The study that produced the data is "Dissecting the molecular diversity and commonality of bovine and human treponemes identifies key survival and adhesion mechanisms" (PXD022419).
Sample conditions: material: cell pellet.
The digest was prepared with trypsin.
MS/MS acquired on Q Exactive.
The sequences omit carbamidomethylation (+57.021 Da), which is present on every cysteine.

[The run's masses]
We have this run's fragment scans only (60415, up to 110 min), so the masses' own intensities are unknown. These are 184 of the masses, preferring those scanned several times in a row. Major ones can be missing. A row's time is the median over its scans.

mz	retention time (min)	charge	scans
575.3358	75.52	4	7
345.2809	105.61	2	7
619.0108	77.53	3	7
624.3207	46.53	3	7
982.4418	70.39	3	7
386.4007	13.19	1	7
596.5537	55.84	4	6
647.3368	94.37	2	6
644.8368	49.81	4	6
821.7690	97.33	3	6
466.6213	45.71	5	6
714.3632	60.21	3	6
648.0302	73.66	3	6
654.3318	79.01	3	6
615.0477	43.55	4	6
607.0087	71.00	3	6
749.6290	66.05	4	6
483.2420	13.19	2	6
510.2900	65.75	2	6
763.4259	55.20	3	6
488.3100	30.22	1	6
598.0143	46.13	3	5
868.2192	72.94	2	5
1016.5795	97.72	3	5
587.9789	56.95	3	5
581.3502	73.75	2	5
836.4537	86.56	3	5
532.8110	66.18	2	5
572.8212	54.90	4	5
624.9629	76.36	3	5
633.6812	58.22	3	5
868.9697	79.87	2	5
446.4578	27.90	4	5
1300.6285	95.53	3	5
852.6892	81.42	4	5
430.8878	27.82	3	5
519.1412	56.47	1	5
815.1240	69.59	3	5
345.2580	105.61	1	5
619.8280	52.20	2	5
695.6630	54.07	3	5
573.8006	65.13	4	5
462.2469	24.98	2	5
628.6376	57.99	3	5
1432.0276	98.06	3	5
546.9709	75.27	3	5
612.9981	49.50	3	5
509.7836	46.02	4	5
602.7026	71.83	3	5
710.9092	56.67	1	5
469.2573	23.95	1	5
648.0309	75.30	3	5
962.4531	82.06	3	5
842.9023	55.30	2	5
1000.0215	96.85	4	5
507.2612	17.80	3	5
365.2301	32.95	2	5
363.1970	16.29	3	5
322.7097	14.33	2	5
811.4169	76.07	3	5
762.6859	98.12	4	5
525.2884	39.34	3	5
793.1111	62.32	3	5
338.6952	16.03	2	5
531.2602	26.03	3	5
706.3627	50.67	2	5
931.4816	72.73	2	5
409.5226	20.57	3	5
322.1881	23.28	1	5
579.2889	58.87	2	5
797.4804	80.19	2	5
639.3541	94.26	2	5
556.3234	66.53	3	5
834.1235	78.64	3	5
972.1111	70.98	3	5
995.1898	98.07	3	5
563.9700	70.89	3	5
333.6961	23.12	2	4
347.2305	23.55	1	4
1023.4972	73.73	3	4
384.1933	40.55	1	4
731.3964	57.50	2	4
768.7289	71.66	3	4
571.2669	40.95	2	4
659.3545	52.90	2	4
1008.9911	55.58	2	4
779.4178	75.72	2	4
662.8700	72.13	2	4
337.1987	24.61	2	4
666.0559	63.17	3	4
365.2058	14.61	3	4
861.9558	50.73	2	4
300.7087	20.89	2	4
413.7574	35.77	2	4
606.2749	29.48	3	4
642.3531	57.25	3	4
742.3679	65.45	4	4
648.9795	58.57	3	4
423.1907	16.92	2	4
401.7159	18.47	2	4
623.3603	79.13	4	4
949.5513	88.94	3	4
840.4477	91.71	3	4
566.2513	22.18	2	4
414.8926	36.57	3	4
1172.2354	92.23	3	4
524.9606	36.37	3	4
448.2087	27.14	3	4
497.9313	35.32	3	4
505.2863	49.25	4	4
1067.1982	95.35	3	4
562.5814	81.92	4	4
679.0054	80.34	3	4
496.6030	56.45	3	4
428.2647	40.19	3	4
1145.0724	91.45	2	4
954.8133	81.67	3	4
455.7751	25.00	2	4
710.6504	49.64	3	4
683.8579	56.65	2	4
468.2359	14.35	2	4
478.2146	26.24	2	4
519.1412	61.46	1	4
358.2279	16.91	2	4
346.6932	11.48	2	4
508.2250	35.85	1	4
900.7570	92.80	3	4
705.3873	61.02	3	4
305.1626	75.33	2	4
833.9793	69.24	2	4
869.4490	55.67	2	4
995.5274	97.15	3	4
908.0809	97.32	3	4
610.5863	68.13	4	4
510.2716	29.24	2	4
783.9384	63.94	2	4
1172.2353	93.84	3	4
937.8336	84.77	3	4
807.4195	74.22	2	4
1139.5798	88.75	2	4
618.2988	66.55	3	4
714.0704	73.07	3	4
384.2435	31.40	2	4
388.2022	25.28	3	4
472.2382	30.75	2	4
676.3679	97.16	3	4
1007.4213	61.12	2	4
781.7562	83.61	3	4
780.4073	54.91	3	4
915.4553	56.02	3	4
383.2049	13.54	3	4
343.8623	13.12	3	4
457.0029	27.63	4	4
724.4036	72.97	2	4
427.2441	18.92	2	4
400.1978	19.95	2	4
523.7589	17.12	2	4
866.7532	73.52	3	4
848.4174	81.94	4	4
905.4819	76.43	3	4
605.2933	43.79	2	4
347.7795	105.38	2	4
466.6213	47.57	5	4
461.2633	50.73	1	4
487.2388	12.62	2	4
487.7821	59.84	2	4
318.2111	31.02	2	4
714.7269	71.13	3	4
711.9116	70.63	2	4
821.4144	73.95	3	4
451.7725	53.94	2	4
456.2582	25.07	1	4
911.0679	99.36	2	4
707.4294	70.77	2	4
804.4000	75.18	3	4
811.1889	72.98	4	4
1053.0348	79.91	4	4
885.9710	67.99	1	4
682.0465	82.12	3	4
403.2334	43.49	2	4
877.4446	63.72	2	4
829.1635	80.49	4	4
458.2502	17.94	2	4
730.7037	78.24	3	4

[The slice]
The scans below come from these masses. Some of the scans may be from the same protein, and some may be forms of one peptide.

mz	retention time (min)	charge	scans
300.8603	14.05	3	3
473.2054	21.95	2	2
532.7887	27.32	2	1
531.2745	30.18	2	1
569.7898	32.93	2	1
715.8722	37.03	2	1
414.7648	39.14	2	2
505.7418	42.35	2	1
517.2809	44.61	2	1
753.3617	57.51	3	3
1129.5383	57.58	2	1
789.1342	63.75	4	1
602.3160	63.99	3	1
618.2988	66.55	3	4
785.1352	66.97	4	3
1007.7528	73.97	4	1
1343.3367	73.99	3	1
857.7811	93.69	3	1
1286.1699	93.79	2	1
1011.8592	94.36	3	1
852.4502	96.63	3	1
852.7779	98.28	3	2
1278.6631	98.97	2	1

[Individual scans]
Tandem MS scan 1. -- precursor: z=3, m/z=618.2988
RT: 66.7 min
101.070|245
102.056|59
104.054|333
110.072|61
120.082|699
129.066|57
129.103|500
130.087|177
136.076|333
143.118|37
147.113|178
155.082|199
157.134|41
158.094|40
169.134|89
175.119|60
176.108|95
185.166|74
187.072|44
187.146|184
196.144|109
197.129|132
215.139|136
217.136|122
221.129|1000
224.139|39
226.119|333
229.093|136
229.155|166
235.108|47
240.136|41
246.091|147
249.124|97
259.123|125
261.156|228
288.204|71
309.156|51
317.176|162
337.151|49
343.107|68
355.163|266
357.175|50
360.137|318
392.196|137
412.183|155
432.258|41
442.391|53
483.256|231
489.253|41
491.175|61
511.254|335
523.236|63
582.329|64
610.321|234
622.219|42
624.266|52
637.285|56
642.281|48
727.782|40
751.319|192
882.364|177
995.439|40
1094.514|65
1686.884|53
Possible sequences:
  TFPGAEGVVIMNNMMNK	almost certain, 99%
Identified fragments: 102.056 (Imm-E) | 104.054 (Imm-M) | 120.082 (Imm-F) | 129.103 (y1-H2O) | 130.087 (y1-NH3) | 147.113 (y1) | 221.129 (a2) | 226.119 (internal PGA) | 249.124 (b2) | 261.156 (y2) | 355.163 (internal PGAE) | 357.175 (internal AEGV) | 360.137 (internal MNN) | 392.196 (y3) | 412.183 (internal PGAEG) | 491.175 (internal MNNM) | 511.254 (internal PGAEGV) | 523.236 (y4) | 637.285 (y5) | 642.281 (b7-H2O) | 751.319 (y6) | 882.364 (y7) | 995.439 (y8) | 1094.514 (y9)

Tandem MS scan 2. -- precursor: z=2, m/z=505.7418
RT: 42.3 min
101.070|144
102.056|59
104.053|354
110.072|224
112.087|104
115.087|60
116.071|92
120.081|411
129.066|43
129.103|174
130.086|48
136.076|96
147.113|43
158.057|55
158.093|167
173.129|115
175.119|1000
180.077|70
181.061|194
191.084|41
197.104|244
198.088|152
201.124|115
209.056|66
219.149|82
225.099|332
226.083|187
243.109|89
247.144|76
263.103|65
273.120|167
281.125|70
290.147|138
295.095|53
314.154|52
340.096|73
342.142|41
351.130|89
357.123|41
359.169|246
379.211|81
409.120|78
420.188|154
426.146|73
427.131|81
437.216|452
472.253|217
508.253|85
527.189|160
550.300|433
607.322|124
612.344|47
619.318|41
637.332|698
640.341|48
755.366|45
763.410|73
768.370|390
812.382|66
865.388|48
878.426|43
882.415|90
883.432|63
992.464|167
Possible sequences:
  QNMSLFDR	almost certain, 99%
Identified fragments: 101.070 (a1) | 104.053 (Imm-M) | 112.087 (Imm-R-NH3) | 120.081 (Imm-F) | 158.093 (y1-NH3) | 173.129 (internal SL-CO) | 175.119 (y1) | 201.124 (internal SL) | 225.099 (b2-H2O) | 226.083 (b2-NH3) | 243.109 (b2) | 263.103 (internal FD) | 273.120 (y2-NH3) | 290.147 (y2) | 357.123 (b3-NH3) | 420.188 (y3-NH3) | 437.216 (y3) | 550.300 (y4) | 619.318 (y5-H2O) | 637.332 (y5) | 768.370 (y6) | 865.388 (y7-NH3) | 882.415 (y7)

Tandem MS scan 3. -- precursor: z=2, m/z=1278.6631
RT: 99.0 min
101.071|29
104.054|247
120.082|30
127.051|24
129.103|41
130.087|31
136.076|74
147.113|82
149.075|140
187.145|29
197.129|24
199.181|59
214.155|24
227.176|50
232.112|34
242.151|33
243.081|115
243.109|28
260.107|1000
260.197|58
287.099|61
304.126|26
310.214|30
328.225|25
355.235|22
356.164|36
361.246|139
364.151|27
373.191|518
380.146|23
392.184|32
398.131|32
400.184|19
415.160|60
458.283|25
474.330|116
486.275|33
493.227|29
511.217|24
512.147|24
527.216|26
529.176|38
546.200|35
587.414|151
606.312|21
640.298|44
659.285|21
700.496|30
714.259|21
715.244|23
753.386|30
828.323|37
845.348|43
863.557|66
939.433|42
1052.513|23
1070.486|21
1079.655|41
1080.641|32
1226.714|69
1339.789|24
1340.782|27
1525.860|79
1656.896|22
Possible sequences:
  MQLIN[Deamidated]GNQMGELFTDYILLTLK	more likely than not, 75%
  MQLINGN[Deamidated]QMGELFTDYILLTLK	less likely, 10%
  something else	less likely, 15%
Identified fragments for the first candidate: 101.071 (Imm-Q) | 104.054 (Imm-M) | 120.082 (Imm-F) | 129.103 (y1-H2O) | 130.087 (y1-NH3) | 136.076 (Imm-Y) | 147.113 (y1) | 199.181 (internal LI-CO) | 214.155 (internal QL-CO) | 227.176 (internal LI) | 232.112 (a2) | 242.151 (internal QL) | 243.081 (b2-NH3) | 243.109 (internal NQ) | 260.107 (b2) | 260.197 (y2) | 287.099 (internal N[Deamidated]GN) | 310.214 (internal LLT-H2O) | 328.225 (internal LLT) | 355.235 (internal QLI) | 356.164 (b3-NH3) | 361.246 (y3) | 364.151 (internal FTD) | 373.191 (b3) | 380.146 (internal TDY) | 392.184 (internal DYI) | 400.184 (internal IN[Deamidated]GN) | 415.160 (internal N[Deamidated]GNQ) | 458.283 (a4) | 474.330 (y4) | 486.275 (b4) | 493.227 (internal TDYI) | 527.216 (internal FTDY) | 587.414 (y5) | 700.496 (y6) | 863.557 (y7) | 1070.486 (b10-H2O) | 1226.714 (y10) | 1339.789 (y11) | 1340.782 (y11 M+1) | 1525.860 (y13) | 1656.896 (y14)

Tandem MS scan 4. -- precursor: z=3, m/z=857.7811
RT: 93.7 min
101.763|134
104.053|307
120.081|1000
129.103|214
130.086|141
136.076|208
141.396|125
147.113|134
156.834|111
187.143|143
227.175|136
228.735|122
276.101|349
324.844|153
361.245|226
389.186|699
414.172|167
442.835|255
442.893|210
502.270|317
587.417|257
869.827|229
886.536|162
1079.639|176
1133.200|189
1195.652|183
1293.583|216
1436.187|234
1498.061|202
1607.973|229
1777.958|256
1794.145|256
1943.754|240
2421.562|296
Possible sequences:
  M[Oxidation]QLINGNQMGELFTDYILLTLK	highly likely, 90%
Identified fragments: 104.053 (Imm-M) | 120.081 (Imm-F) | 129.103 (y1-H2O) | 130.086 (y1-NH3) | 136.076 (Imm-Y) | 147.113 (y1) | 227.175 (internal LI) | 276.101 (b2) | 361.245 (y3) | 389.186 (b3) | 414.172 (internal NGNQ) | 502.270 (b4) | 587.417 (y5) | 1079.639 (y9)

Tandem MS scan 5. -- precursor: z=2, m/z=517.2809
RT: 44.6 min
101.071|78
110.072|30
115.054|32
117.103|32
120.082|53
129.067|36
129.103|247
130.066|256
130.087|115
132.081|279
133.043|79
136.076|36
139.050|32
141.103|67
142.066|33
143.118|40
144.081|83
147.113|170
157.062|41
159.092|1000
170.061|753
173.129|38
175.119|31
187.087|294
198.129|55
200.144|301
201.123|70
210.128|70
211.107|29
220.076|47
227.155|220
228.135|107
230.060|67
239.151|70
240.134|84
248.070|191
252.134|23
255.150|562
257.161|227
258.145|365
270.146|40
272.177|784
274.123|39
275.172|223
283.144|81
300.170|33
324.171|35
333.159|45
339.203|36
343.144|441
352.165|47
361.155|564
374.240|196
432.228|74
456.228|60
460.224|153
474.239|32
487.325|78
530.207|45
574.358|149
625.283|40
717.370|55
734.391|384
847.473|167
Possible sequences:
  WICSLVQK	almost certain, 99%
Identified fragments: 101.071 (Imm-Q) | 129.103 (y1-H2O) | 130.087 (y1-NH3) | 133.043 (Imm-C(cam)) | 147.113 (y1) | 159.092 (Imm-W) | 257.161 (y2-H2O) | 258.145 (y2-NH3) | 272.177 (a2) | 275.172 (y2) | 300.170 (b2) | 343.144 (internal ICS-H2O) | 361.155 (internal ICS) | 374.240 (y3) | 460.224 (internal CSLV) | 474.239 (internal ICSL) | 487.325 (y4) | 574.358 (y5) | 734.391 (y6) | 847.473 (y7)

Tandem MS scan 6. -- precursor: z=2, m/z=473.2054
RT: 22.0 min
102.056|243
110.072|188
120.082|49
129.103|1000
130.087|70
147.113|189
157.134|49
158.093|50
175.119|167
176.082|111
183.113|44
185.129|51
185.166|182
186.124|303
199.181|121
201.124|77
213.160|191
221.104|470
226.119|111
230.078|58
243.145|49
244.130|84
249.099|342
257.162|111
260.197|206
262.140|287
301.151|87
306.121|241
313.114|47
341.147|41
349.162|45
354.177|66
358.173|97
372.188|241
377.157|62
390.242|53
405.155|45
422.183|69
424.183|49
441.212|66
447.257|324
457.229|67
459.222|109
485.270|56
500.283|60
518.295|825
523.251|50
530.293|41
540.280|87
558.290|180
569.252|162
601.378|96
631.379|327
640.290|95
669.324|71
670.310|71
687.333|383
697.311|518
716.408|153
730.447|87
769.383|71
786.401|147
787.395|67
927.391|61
Possible sequences:
  [Gln->pyro-Glu]-QHGAFCSR	almost certain, 99%
Identified fragments: 110.072 (Imm-H) | 120.082 (Imm-F) | 158.093 (y1-NH3) | 175.119 (y1) | 221.104 (a2) | 249.099 (b2) | 306.121 (b3) | 349.162 (y6++) | 377.157 (b4) | 405.155 (y3-NH3) | 422.183 (y3) | 569.252 (y4) | 640.290 (y5) | 697.311 (y6)
Further peaks fit a co-eluting peptide: KNDTVEVIAGKDK, charge 3, m/z 472.93; its peaks: 147.113 (y1) | 243.145 (b2) | 262.140 (y2) | 358.173 (b3) | 447.257 (y4) | 459.222 (b4) | 518.295 (y5) | 558.290 (b5) | 631.379 (y6) | 687.333 (b6) | 730.447 (y7) | 786.401 (b7)

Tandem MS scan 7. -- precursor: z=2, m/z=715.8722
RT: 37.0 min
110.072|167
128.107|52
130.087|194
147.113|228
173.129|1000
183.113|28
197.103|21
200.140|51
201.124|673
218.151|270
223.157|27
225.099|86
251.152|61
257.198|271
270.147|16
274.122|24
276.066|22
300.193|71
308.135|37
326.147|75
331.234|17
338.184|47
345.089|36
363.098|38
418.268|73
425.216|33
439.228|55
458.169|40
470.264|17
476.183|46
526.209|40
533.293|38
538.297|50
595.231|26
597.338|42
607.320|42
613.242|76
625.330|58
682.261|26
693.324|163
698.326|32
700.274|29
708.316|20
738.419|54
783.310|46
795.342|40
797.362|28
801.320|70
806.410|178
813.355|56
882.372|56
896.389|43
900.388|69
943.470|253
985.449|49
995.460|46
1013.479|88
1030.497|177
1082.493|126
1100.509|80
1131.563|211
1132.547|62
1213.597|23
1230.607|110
Possible sequences:
  SIVTSHLCDSIAK	almost certain, 99%
Identified fragments: 110.072 (Imm-H) | 130.087 (y1-NH3) | 147.113 (y1) | 173.129 (a2) | 183.113 (b2-H2O) | 197.103 (internal SH-CO) | 200.140 (y2-H2O) | 201.124 (b2) | 218.151 (y2) | 223.157 (internal HL-CO) | 225.099 (internal SH) | 251.152 (internal HL) | 274.122 (internal LC) | 276.066 (internal CD) | 300.193 (b3) | 308.135 (internal TSH-H2O) | 326.147 (internal TSH) | 331.234 (y3) | 338.184 (internal SHL) | 345.089 (internal CDS-H2O) | 363.098 (internal CDS) | 418.268 (y4) | 425.216 (internal VTSH) | 470.264 (b5-H2O) | 476.183 (internal LCDS) | 526.209 (internal HLCD) | 533.293 (y5) | 597.338 (a6) | 607.320 (b6-H2O) | 625.330 (b6) | 693.324 (y6) | 738.419 (b7) | 806.410 (y7) | 943.470 (y8) | 995.460 (b9-H2O) | 1013.479 (b9) | 1030.497 (y9) | 1082.493 (b10-H2O) | 1100.509 (b10) | 1131.563 (y10) | 1213.597 (b11) | 1230.607 (y11)

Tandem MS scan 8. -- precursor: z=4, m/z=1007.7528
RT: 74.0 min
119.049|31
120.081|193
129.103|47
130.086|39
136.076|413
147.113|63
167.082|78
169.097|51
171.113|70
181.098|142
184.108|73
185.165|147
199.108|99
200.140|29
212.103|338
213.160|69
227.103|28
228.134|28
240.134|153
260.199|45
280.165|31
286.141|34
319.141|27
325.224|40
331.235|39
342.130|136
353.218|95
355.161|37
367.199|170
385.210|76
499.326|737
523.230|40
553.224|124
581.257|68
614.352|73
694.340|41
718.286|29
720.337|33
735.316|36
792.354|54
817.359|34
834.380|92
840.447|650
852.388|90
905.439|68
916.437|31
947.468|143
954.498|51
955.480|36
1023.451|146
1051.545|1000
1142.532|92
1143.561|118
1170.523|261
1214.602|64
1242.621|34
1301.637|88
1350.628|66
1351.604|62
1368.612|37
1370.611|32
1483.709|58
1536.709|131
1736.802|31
Possible sequences:
  VLGDMGFNILTVPEQREPDGNFPTVSYPNPEDPAALK	highly likely, 90%
Identified fragments: 120.081 (Imm-F) | 129.103 (y1-H2O) | 130.086 (y1-NH3) | 136.076 (Imm-Y) | 147.113 (y1) | 169.097 (internal PA) | 171.113 (internal LG) | 181.098 (internal PT-H2O) | 184.108 (internal PN-CO) | 185.165 (a2) | 199.108 (internal PT) | 200.140 (internal NI-CO) | 212.103 (internal PN) | 213.160 (b2) | 227.103 (internal PE) | 228.134 (internal NI) | 240.134 (internal PAA) | 260.199 (y2) | 286.141 (internal LGD) | 319.141 (internal GFN) | 331.235 (y3) | 342.130 (internal EPD) | 353.218 (internal PAAL) | 355.161 (internal PEQ) | 367.199 (b4-H2O) | 385.210 (b4) | 499.326 (y5) | 553.224 (internal PNPED) | 581.257 (internal PEDPAA) | 614.352 (y6) | 720.337 (b7) | 817.359 (b8-NH3) | 834.380 (b8) | 840.447 (y8) | 947.468 (b9) | 954.498 (y9) | 1051.545 (y10) | 1214.602 (y11) | 1301.637 (y12)

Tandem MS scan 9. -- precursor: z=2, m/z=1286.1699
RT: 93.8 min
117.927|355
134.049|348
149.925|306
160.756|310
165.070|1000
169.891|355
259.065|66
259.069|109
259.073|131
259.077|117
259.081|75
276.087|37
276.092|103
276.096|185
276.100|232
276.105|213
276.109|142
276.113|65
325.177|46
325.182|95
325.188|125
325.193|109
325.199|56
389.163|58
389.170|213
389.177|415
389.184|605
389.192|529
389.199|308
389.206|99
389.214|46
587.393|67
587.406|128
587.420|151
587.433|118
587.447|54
Same neutral mass as scan 4, at another charge and at about the same time. Shared peaks include that scan's b2, b3 and y5.
Possible sequences:
  M[Oxidation]QLINGNQMGELFTDYILLTLK	about even, 60%
  something else	about even, 40%
Identified fragments: 259.073 (b2-NH3) | 276.100 (b2) | 325.188 (b3-CH4SO) | 389.184 (b3) | 587.406 (y5)

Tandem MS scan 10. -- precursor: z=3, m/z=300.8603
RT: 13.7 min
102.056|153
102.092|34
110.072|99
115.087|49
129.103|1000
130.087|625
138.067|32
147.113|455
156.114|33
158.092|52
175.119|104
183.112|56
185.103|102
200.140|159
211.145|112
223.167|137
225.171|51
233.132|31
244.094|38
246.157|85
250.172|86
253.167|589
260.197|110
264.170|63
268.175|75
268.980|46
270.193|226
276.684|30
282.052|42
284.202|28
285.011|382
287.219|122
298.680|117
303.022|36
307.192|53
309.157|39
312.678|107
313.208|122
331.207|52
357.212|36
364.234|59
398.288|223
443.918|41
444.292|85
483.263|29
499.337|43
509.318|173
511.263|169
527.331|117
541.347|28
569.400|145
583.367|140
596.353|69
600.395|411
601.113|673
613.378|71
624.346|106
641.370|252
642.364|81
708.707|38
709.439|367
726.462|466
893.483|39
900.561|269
Possible sequences:
  LRKENLK	highly likely, 85%
  something else	less likely, 15%
Identified fragments: 102.056 (Imm-E) | 129.103 (y1-H2O) | 130.087 (y1-NH3) | 147.113 (y1) | 253.167 (b2-NH3) | 260.197 (y2) | 264.170 (b4++) | 270.193 (b2) | 312.678 (b5-NH3++) | 357.212 (y3-NH3) | 398.288 (b3) | 499.337 (a4) | 509.318 (b4-H2O) | 527.331 (b4) | 613.378 (a5) | 624.346 (b5-NH3) | 641.370 (b5) | 900.561 (prec)

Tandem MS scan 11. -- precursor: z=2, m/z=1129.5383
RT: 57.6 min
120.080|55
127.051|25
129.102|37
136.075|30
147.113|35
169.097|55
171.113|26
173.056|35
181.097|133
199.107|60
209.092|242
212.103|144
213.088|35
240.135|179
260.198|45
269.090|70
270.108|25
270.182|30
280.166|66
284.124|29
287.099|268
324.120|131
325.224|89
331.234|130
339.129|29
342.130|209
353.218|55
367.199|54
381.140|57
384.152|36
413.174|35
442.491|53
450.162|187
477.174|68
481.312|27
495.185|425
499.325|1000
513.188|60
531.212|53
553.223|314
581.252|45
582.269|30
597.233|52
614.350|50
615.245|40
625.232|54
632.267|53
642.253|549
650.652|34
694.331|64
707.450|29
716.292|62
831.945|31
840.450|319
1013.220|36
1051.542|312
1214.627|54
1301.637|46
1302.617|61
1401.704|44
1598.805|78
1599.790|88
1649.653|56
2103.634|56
Against scan 8, the neutral mass is about 1769.92 Da lighter. Recurring here: scan 8's y1, y2, y3, y5, y6, y8, y10 and y12.
Possible sequences:
  EPDGNFPTVSYPNPEDPAALK	almost certain, 99%
Identified fragments: 120.080 (Imm-F) | 129.102 (y1-H2O) | 136.075 (Imm-Y) | 147.113 (y1) | 169.097 (internal PA) | 173.056 (internal DG) | 199.107 (a2) | 209.092 (b2-H2O) | 212.103 (internal PN) | 213.088 (internal PD) | 240.135 (internal PAA) | 260.198 (y2) | 270.108 (internal PDG) | 284.124 (internal DPA) | 287.099 (internal DGN) | 324.120 (b3-H2O) | 331.234 (y3) | 342.130 (b3) | 353.218 (internal PAAL) | 381.140 (b4-H2O) | 384.152 (internal PDGN) | 495.185 (b5-H2O) | 499.325 (y5) | 513.188 (b5) | 553.223 (internal PNPED) | 614.350 (y6) | 642.253 (b6-H2O) | 840.450 (y8) | 1051.542 (y10) | 1301.637 (y12) | 1598.805 (y15)

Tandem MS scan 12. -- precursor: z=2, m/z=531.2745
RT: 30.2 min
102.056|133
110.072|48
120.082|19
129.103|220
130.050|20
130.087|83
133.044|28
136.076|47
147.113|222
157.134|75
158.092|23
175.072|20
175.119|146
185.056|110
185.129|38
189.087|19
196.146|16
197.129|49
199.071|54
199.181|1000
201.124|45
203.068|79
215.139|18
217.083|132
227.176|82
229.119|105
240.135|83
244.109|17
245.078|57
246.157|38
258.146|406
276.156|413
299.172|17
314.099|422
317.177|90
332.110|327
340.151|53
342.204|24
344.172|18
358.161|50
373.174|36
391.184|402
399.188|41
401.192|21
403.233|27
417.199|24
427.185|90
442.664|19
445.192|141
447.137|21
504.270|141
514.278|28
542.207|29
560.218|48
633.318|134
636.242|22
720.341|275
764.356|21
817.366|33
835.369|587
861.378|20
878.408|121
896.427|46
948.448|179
Possible sequences:
  IIDSEIDEK	almost certain, 99%
Identified fragments: 102.056 (Imm-E) | 129.103 (y1-H2O) | 130.087 (y1-NH3) | 147.113 (y1) | 175.072 (internal DS-CO) | 185.056 (internal DS-H2O) | 189.087 (internal SE-CO) | 199.071 (internal SE-H2O) | 199.181 (a2) | 201.124 (internal ID-CO) | 203.068 (internal DS) | 217.083 (internal SE) | 227.176 (b2) | 229.119 (internal ID) | 245.078 (internal DE) | 258.146 (y2-H2O) | 276.156 (y2) | 314.099 (internal DSE-H2O) | 332.110 (internal DSE) | 340.151 (internal EID-H2O) | 342.204 (b3) | 358.161 (internal EID) | 373.174 (y3-H2O) | 391.184 (y3) | 445.192 (internal IDSE) | 504.270 (y4) | 633.318 (y5) | 720.341 (y6) | 817.366 (y7-H2O) | 835.369 (y7) | 948.448 (y8)

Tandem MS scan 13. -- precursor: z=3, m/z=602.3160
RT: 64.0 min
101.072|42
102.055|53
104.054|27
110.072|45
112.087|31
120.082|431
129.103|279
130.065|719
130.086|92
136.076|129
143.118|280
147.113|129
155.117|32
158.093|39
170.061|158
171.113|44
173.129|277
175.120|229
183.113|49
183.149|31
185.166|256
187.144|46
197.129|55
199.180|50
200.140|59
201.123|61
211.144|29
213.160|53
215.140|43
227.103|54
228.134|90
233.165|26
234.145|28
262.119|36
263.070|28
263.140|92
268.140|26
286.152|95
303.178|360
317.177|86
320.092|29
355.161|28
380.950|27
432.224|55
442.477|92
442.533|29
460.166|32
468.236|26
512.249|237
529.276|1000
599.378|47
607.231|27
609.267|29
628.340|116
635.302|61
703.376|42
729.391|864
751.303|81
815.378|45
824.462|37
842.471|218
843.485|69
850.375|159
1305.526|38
Possible sequences:
  VLGDM[Oxidation]GFNILTVPEQR	highly likely, 95%
Identified fragments: 101.072 (Imm-Q) | 102.055 (Imm-E) | 104.054 (Imm-M) | 112.087 (Imm-R-NH3) | 120.082 (Imm-F) | 143.118 (internal LG-CO) | 158.093 (y1-NH3) | 171.113 (internal LG) | 173.129 (internal TV-CO) | 175.120 (y1) | 183.113 (internal TV-H2O) | 185.166 (a2) | 187.144 (internal LT-CO) | 197.129 (internal VP) | 200.140 (internal NI-CO) | 201.123 (internal TV) | 213.160 (b2) | 215.140 (internal LT) | 227.103 (internal PE) | 228.134 (internal NI) | 262.119 (internal FN) | 263.070 (internal DM[Oxidation]) | 286.152 (y2-NH3) | 303.178 (y2) | 320.092 (internal GDM[Oxidation]) | 355.161 (internal PEQ) | 432.224 (y3) | 512.249 (y4-NH3) | 529.276 (y4) | 628.340 (y5) | 729.391 (y6) | 824.462 (y7-H2O) | 842.471 (y7) | 850.375 (b8)

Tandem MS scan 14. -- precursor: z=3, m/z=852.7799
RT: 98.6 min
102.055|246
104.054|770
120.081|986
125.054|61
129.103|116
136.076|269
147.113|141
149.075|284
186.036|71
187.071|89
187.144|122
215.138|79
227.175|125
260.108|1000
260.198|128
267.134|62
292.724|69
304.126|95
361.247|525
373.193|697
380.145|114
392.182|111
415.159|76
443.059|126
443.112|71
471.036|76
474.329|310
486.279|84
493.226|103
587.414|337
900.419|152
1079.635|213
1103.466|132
Relative to scan 4, this peptide measures about 15.00 Da lighter. Recurring here: scan 4's y1, y3, y5 and y9.
Possible sequences:
  MQLIN[Deamidated]GNQMGELFTDYILLTLK	more likely than not, 70%
  MQLINGN[Deamidated]QMGELFTDYILLTLK	less likely, 10%
  something else	less likely, 20%
Identified fragments for the first candidate: 102.055 (Imm-E) | 104.054 (Imm-M) | 120.081 (Imm-F) | 129.103 (y1-H2O) | 136.076 (Imm-Y) | 147.113 (y1) | 187.071 (internal GE) | 187.144 (internal LT-CO) | 215.138 (internal LT) | 227.175 (internal LI) | 260.108 (b2) | 260.198 (y2) | 361.247 (y3) | 373.193 (b3) | 380.145 (internal TDY) | 392.182 (internal DYI) | 415.159 (internal N[Deamidated]GNQ) | 474.329 (y4) | 486.279 (b4) | 587.414 (y5) | 900.419 (b8) | 1079.635 (y9)

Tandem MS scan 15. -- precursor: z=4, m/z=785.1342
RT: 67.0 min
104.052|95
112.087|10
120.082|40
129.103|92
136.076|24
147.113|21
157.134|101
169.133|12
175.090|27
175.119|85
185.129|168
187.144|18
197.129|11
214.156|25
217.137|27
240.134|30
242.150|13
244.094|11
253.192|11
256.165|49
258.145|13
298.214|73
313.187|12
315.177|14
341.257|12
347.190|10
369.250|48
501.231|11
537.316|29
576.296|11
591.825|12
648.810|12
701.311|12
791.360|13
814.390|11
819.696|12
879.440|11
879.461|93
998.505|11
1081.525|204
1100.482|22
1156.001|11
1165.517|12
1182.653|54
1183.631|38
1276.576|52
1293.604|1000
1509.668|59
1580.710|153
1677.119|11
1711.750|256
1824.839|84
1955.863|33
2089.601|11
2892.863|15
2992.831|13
Possible sequences:
  LAIALAEKEGADMLMATDPDSDRFACAVR	highly likely, 90%
Identified fragments: 104.052 (Imm-M) | 112.087 (Imm-R-NH3) | 120.082 (Imm-F) | 157.134 (a2) | 175.119 (y1) | 185.129 (b2) | 240.134 (internal EK-H2O) | 244.094 (internal GAD) | 256.165 (internal AIA) | 258.145 (internal EK) | 298.214 (b3) | 341.257 (a4) | 369.250 (b4) | 576.296 (y5) | 591.825 (b12++) | 879.461 (y7) | 1081.525 (y9) | 1156.001 (y21-NH3++) | 1182.653 (b12) | 1276.576 (y11-NH3) | 1293.604 (y11) | 1509.668 (y13) | 1580.710 (y14) | 1711.750 (y15) | 1824.839 (y16) | 1955.863 (y17)

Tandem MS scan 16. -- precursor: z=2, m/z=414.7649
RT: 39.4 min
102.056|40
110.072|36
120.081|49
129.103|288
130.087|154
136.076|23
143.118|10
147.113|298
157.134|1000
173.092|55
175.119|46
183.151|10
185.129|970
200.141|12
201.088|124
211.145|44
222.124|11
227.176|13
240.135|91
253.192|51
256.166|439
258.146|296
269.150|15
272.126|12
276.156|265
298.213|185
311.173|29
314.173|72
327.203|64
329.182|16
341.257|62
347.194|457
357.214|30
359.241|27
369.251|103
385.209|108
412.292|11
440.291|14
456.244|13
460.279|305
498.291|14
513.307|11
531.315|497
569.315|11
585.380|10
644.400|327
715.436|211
Relative to scan 15, the neutral mass is about 2308.99 Da lighter. Recurring here: that scan's b2, b3 and b4.
Possible sequences:
  LAIALAEK	almost certain, 99%
Identified fragments: 102.056 (Imm-E) | 129.103 (y1-H2O) | 130.087 (y1-NH3) | 147.113 (y1) | 157.134 (a2) | 173.092 (internal AE-CO) | 185.129 (b2) | 201.088 (internal AE) | 256.166 (internal AIA) | 258.146 (y2-H2O) | 276.156 (y2) | 298.213 (b3) | 314.173 (internal LAE) | 329.182 (y3-H2O) | 341.257 (a4) | 347.194 (y3) | 369.251 (b4) | 385.209 (internal ALAE) | 460.279 (y4) | 513.307 (y5-H2O) | 531.315 (y5) | 644.400 (y6) | 715.436 (y7)

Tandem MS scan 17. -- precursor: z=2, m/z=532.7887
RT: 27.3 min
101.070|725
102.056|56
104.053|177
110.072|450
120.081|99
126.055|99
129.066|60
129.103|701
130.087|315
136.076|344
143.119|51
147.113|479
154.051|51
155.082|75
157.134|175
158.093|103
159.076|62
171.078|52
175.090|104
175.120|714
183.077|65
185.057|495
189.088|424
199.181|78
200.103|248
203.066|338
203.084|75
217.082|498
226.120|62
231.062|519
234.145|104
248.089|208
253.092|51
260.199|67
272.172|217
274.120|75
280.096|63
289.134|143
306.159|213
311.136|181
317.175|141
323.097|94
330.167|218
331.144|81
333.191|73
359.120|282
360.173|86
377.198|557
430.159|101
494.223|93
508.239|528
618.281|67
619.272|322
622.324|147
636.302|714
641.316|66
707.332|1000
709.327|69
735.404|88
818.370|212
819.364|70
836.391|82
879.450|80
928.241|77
Possible sequences:
  SELIKEMSK	almost certain, 99%
Identified fragments: 102.056 (Imm-E) | 104.053 (Imm-M) | 129.103 (y1-H2O) | 130.087 (y1-NH3) | 147.113 (y1) | 189.088 (a2) | 217.082 (b2) | 234.145 (y2) | 330.167 (b3) | 494.223 (y4) | 622.324 (y5) | 735.404 (y6)
Further peaks fit a co-eluting peptide: DDQAQMAMR, charge 2, m/z 533.23; its peaks: 175.120 (y1) | 231.062 (b2) | 306.159 (y2) | 359.120 (b3) | 377.198 (y3) | 430.159 (b4) | 508.239 (y4) | 707.332 (y6)

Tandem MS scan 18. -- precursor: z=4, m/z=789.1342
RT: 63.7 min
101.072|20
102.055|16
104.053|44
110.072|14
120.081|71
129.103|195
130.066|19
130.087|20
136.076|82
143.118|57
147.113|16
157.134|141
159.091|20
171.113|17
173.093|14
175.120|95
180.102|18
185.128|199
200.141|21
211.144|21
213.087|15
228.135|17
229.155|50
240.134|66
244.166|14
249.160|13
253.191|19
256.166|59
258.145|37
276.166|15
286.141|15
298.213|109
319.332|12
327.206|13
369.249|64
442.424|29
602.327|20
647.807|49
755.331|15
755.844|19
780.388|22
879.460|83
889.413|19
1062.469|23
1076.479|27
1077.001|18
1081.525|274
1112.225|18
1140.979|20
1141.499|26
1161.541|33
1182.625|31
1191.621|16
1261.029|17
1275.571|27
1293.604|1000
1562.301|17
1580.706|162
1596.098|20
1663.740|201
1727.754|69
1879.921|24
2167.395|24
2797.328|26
Relative to scan 15, the neutral mass is about 16.00 Da heavier. Recurring here: that scan's b2, b3, b4, y1, y7, y9, y11 and y14. Moved by the same mass: that scan's y15 to 1727.754.
Possible sequences:
  LAIALAEKEGADMLM[Oxidation]ATDPDSDRFACAVR	about even, 60%
  LAIALAEKEGADM[Oxidation]LMATDPDSDRFACAVR	less likely, 30%
The doubt is over which residue is modified.
Identified fragments for the first candidate: 102.055 (Imm-E) | 104.053 (Imm-M) | 120.081 (Imm-F) | 143.118 (internal AV-CO) | 157.134 (a2) | 171.113 (internal AV) | 173.093 (internal AT) | 175.120 (y1) | 185.128 (b2) | 213.087 (internal DP) | 240.134 (internal EK-H2O) | 256.166 (internal AIA) | 258.145 (internal EK) | 298.213 (b3) | 369.249 (b4) | 755.331 (y13++) | 879.460 (y7) | 1081.525 (y9) | 1182.625 (b12) | 1275.571 (y11-H2O) | 1293.604 (y11) | 1580.706 (y14) | 1663.740 (y15-CH4SO) | 1727.754 (y15)

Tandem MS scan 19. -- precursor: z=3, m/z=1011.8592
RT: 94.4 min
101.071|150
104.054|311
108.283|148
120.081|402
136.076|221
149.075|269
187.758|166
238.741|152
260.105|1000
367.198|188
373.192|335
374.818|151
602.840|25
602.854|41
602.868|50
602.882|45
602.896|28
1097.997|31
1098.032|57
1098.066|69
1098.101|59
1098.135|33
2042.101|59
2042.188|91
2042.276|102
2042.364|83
Possible sequences:
  MQLINGNQMGELFTDYILLTLKEYGK with an M+1 precursor	about even, 55%
  something else	about even, 45%
Identified fragments: 101.071 (Imm-Q) | 104.054 (Imm-M) | 120.081 (Imm-F) | 136.076 (Imm-Y) | 260.105 (b2) | 367.198 (y3) | 373.192 (b3)

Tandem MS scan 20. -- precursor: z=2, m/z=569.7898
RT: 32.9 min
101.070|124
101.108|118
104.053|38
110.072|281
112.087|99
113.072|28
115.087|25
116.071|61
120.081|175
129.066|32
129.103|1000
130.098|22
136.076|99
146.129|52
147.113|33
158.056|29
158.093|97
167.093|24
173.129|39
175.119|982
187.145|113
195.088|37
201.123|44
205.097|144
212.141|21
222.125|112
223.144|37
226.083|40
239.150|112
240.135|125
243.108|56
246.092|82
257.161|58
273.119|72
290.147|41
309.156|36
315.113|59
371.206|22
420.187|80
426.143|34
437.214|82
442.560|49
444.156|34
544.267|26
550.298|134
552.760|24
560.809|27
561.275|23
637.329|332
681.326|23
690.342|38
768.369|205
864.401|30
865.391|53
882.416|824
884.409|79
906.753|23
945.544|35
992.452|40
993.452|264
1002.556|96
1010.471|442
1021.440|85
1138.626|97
Relative to scan 2, the neutral mass is about 128.10 Da heavier. The peaks in common include that scan's y1, y2, y3, y4, y5, y6 and y7. Shifted by that mass: that scan's b2 to 371.206 (b3 here).
Possible sequences:
  KQNMSLFDR	almost certain, 99%
Identified fragments: 101.070 (Imm-Q) | 101.108 (a1) | 104.053 (Imm-M) | 112.087 (Imm-R-NH3) | 120.081 (Imm-F) | 158.093 (y1-NH3) | 173.129 (internal SL-CO) | 175.119 (y1) | 201.123 (internal SL) | 239.150 (b2-H2O) | 240.135 (b2-NH3) | 243.108 (b4-NH3++) | 246.092 (internal NM) | 257.161 (b2) | 273.119 (y2-NH3) | 290.147 (y2) | 371.206 (b3) | 420.187 (y3-NH3) | 437.214 (y3) | 550.298 (y4) | 561.275 (prec-NH3++) | 637.329 (y5) | 768.369 (y6) | 864.401 (y7-H2O) | 865.391 (y7-NH3) | 882.416 (y7) | 992.452 (y8-H2O) | 993.452 (y8-NH3) | 1010.471 (y8)

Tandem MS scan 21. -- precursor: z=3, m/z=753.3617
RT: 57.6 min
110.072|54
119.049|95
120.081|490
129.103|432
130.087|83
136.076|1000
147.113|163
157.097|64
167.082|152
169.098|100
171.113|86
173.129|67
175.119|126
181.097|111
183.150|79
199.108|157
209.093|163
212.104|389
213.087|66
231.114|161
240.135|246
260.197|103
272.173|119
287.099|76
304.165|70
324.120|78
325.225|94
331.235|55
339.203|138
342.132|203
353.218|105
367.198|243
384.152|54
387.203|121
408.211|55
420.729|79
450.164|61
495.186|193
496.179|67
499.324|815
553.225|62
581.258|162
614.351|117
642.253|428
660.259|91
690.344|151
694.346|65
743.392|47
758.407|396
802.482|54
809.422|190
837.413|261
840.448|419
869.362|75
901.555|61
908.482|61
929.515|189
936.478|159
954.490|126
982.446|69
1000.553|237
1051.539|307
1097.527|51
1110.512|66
The same neutral mass as scan 11, at another charge and at about the same time. Recurring here: scan 11's b3, y1, y2, y3, y5, y6, y8 and y10.
Possible sequences:
  EPDGNFPTVSYPNPEDPAALK	almost certain, 99%
Identified fragments: 120.081 (Imm-F) | 129.103 (y1-H2O) | 130.087 (y1-NH3) | 136.076 (Imm-Y) | 147.113 (y1) | 169.098 (internal PA) | 199.108 (a2) | 209.093 (b2-H2O) | 212.104 (internal PN) | 213.087 (internal PD) | 240.135 (internal PAA) | 260.197 (y2) | 287.099 (internal DGN) | 324.120 (b3-H2O) | 331.235 (y3) | 342.132 (b3) | 353.218 (internal PAAL) | 384.152 (internal PDGN) | 420.729 (y8++) | 495.186 (b5-H2O) | 499.324 (y5) | 553.225 (internal PNPED) | 581.258 (internal PEDPAA) | 614.351 (y6) | 642.253 (b6-H2O) | 660.259 (b6) | 743.392 (y7) | 840.448 (y8) | 936.478 (y9-H2O) | 954.490 (y9) | 1051.539 (y10)

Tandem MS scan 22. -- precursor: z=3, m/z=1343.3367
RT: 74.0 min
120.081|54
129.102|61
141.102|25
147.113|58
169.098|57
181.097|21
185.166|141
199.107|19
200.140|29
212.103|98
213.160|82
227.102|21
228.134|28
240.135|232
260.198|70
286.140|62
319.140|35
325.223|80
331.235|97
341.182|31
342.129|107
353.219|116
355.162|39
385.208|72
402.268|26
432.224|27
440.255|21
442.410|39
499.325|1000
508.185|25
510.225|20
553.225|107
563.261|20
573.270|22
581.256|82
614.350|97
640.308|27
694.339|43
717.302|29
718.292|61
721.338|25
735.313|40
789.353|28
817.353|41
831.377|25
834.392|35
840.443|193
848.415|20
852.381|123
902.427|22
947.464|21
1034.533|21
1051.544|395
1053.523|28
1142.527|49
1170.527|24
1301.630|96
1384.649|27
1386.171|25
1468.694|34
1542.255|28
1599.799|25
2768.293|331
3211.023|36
Same neutral mass as scan 8, in a different charge state and at about the same time. Shared peaks include that scan's y1, y2, y3, y5, y6, y8, y10 and y12.
Possible sequences:
  VLGDMGFNILTVPEQREPDGNFPTVSYPNPEDPAALK	highly likely, 90%
Identified fragments: 120.081 (Imm-F) | 129.102 (y1-H2O) | 141.102 (internal PA-CO) | 147.113 (y1) | 169.098 (internal PA) | 181.097 (internal PT-H2O) | 185.166 (a2) | 199.107 (internal PT) | 200.140 (internal NI-CO) | 212.103 (internal PN) | 213.160 (b2) | 227.102 (internal PE) | 228.134 (internal NI) | 240.135 (internal PAA) | 260.198 (y2) | 286.140 (internal LGD) | 319.140 (internal GFN) | 331.235 (y3) | 342.129 (internal EPD) | 353.219 (internal PAAL) | 355.162 (internal PEQ) | 385.208 (b4) | 402.268 (y4) | 432.224 (internal GFNI) | 499.325 (y5) | 553.225 (internal PNPED) | 573.270 (b6) | 581.256 (internal PEDPAA) | 614.350 (y6) | 640.308 (internal PEQRE) | 817.353 (b8-NH3) | 834.392 (b8) | 840.443 (y8) | 947.464 (b9) | 1034.533 (y10-NH3) | 1051.544 (y10) | 1301.630 (y12) | 1384.649 (y25++) | 2768.293 (y25)

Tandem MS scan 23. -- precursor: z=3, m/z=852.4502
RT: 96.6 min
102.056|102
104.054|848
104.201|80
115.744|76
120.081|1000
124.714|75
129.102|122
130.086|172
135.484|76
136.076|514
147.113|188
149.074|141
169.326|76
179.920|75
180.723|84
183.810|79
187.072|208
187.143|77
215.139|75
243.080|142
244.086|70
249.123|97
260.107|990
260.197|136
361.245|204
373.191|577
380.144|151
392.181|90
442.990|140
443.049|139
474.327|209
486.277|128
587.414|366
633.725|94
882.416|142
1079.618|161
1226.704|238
Relative to scan 4, this peptide measures about 15.99 Da lighter. The peaks in common include that scan's y1, y3 and y5. Shifted by that mass: that scan's b2 to 260.107, b3 to 373.191, b4 to 486.277.
Possible sequences:
  MQLINGNQMGELFTDYILLTLK	highly likely, 90%
Identified fragments: 102.056 (Imm-E) | 104.054 (Imm-M) | 120.081 (Imm-F) | 129.102 (y1-H2O) | 130.086 (y1-NH3) | 136.076 (Imm-Y) | 147.113 (y1) | 187.072 (internal GE) | 187.143 (internal LT-CO) | 215.139 (internal LT) | 243.080 (b2-NH3) | 249.123 (internal FT) | 260.107 (b2) | 260.197 (y2) | 361.245 (y3) | 373.191 (b3) | 380.144 (internal TDY) | 392.181 (internal DYI) | 474.327 (y4) | 486.277 (b4) | 587.414 (y5) | 882.416 (b8-NH3) | 1226.704 (y10)

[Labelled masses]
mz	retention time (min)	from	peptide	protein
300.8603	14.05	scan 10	LRKENLK	pgcA
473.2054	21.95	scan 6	[Gln->pyro-Glu]-QHGAFCSR	pgcA
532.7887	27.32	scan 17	SELIKEMSK	pgcA
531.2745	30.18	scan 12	IIDSEIDEK	pgcA
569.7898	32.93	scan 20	KQNMSLFDR	pgcA
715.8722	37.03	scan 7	SIVTSHLCDSIAK	pgcA
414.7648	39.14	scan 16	LAIALAEK	pgcA
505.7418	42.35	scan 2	QNMSLFDR	pgcA
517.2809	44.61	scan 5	WICSLVQK	pgcA
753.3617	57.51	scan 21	EPDGNFPTVSYPNPEDPAALK	pgcA
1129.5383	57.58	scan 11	EPDGNFPTVSYPNPEDPAALK	pgcA
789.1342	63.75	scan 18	LAIALAEKEGADMLM[Oxidation]ATDPDSDRFACAVR (site uncertain)	pgcA
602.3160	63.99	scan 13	VLGDM[Oxidation]GFNILTVPEQR	pgcA
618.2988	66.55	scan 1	TFPGAEGVVIMNNMMNK	pgcA
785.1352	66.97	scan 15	LAIALAEKEGADMLMATDPDSDRFACAVR	pgcA
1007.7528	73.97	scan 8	VLGDMGFNILTVPEQREPDGNFPTVSYPNPEDPAALK	pgcA
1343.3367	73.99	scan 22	VLGDMGFNILTVPEQREPDGNFPTVSYPNPEDPAALK	pgcA
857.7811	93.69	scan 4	M[Oxidation]QLINGNQMGELFTDYILLTLK	pgcA
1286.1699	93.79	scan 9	M[Oxidation]QLINGNQMGELFTDYILLTLK (uncertain)	pgcA, if the peptide is right
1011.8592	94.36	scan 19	MQLINGNQMGELFTDYILLTLKEYGK with an M+1 precursor (uncertain)	pgcA, if the peptide is right
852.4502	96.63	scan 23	MQLINGNQMGELFTDYILLTLK	pgcA
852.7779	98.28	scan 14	MQLIN[Deamidated]GNQMGELFTDYILLTLK (uncertain)	pgcA
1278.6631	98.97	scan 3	MQLIN[Deamidated]GNQMGELFTDYILLTLK (uncertain)	pgcA

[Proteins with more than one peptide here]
- Scans 1, 2, 3, 4, 5, 6, 7, 8, 10, 11, 12, 13, 14, 15, 16, 17, 18, 20, 21, 22 and 23: 15 peptides of Phospho-sugar mutase (pgcA, A0A0B7H150, Treponema phagedenis). These scans cover residues 206-214, 226-234, 254-319, 325-346, 360-372, 387-394, 440-448, 455-462 and 467-490 of its 585 residues. Scans 9 and 19 may belong here too.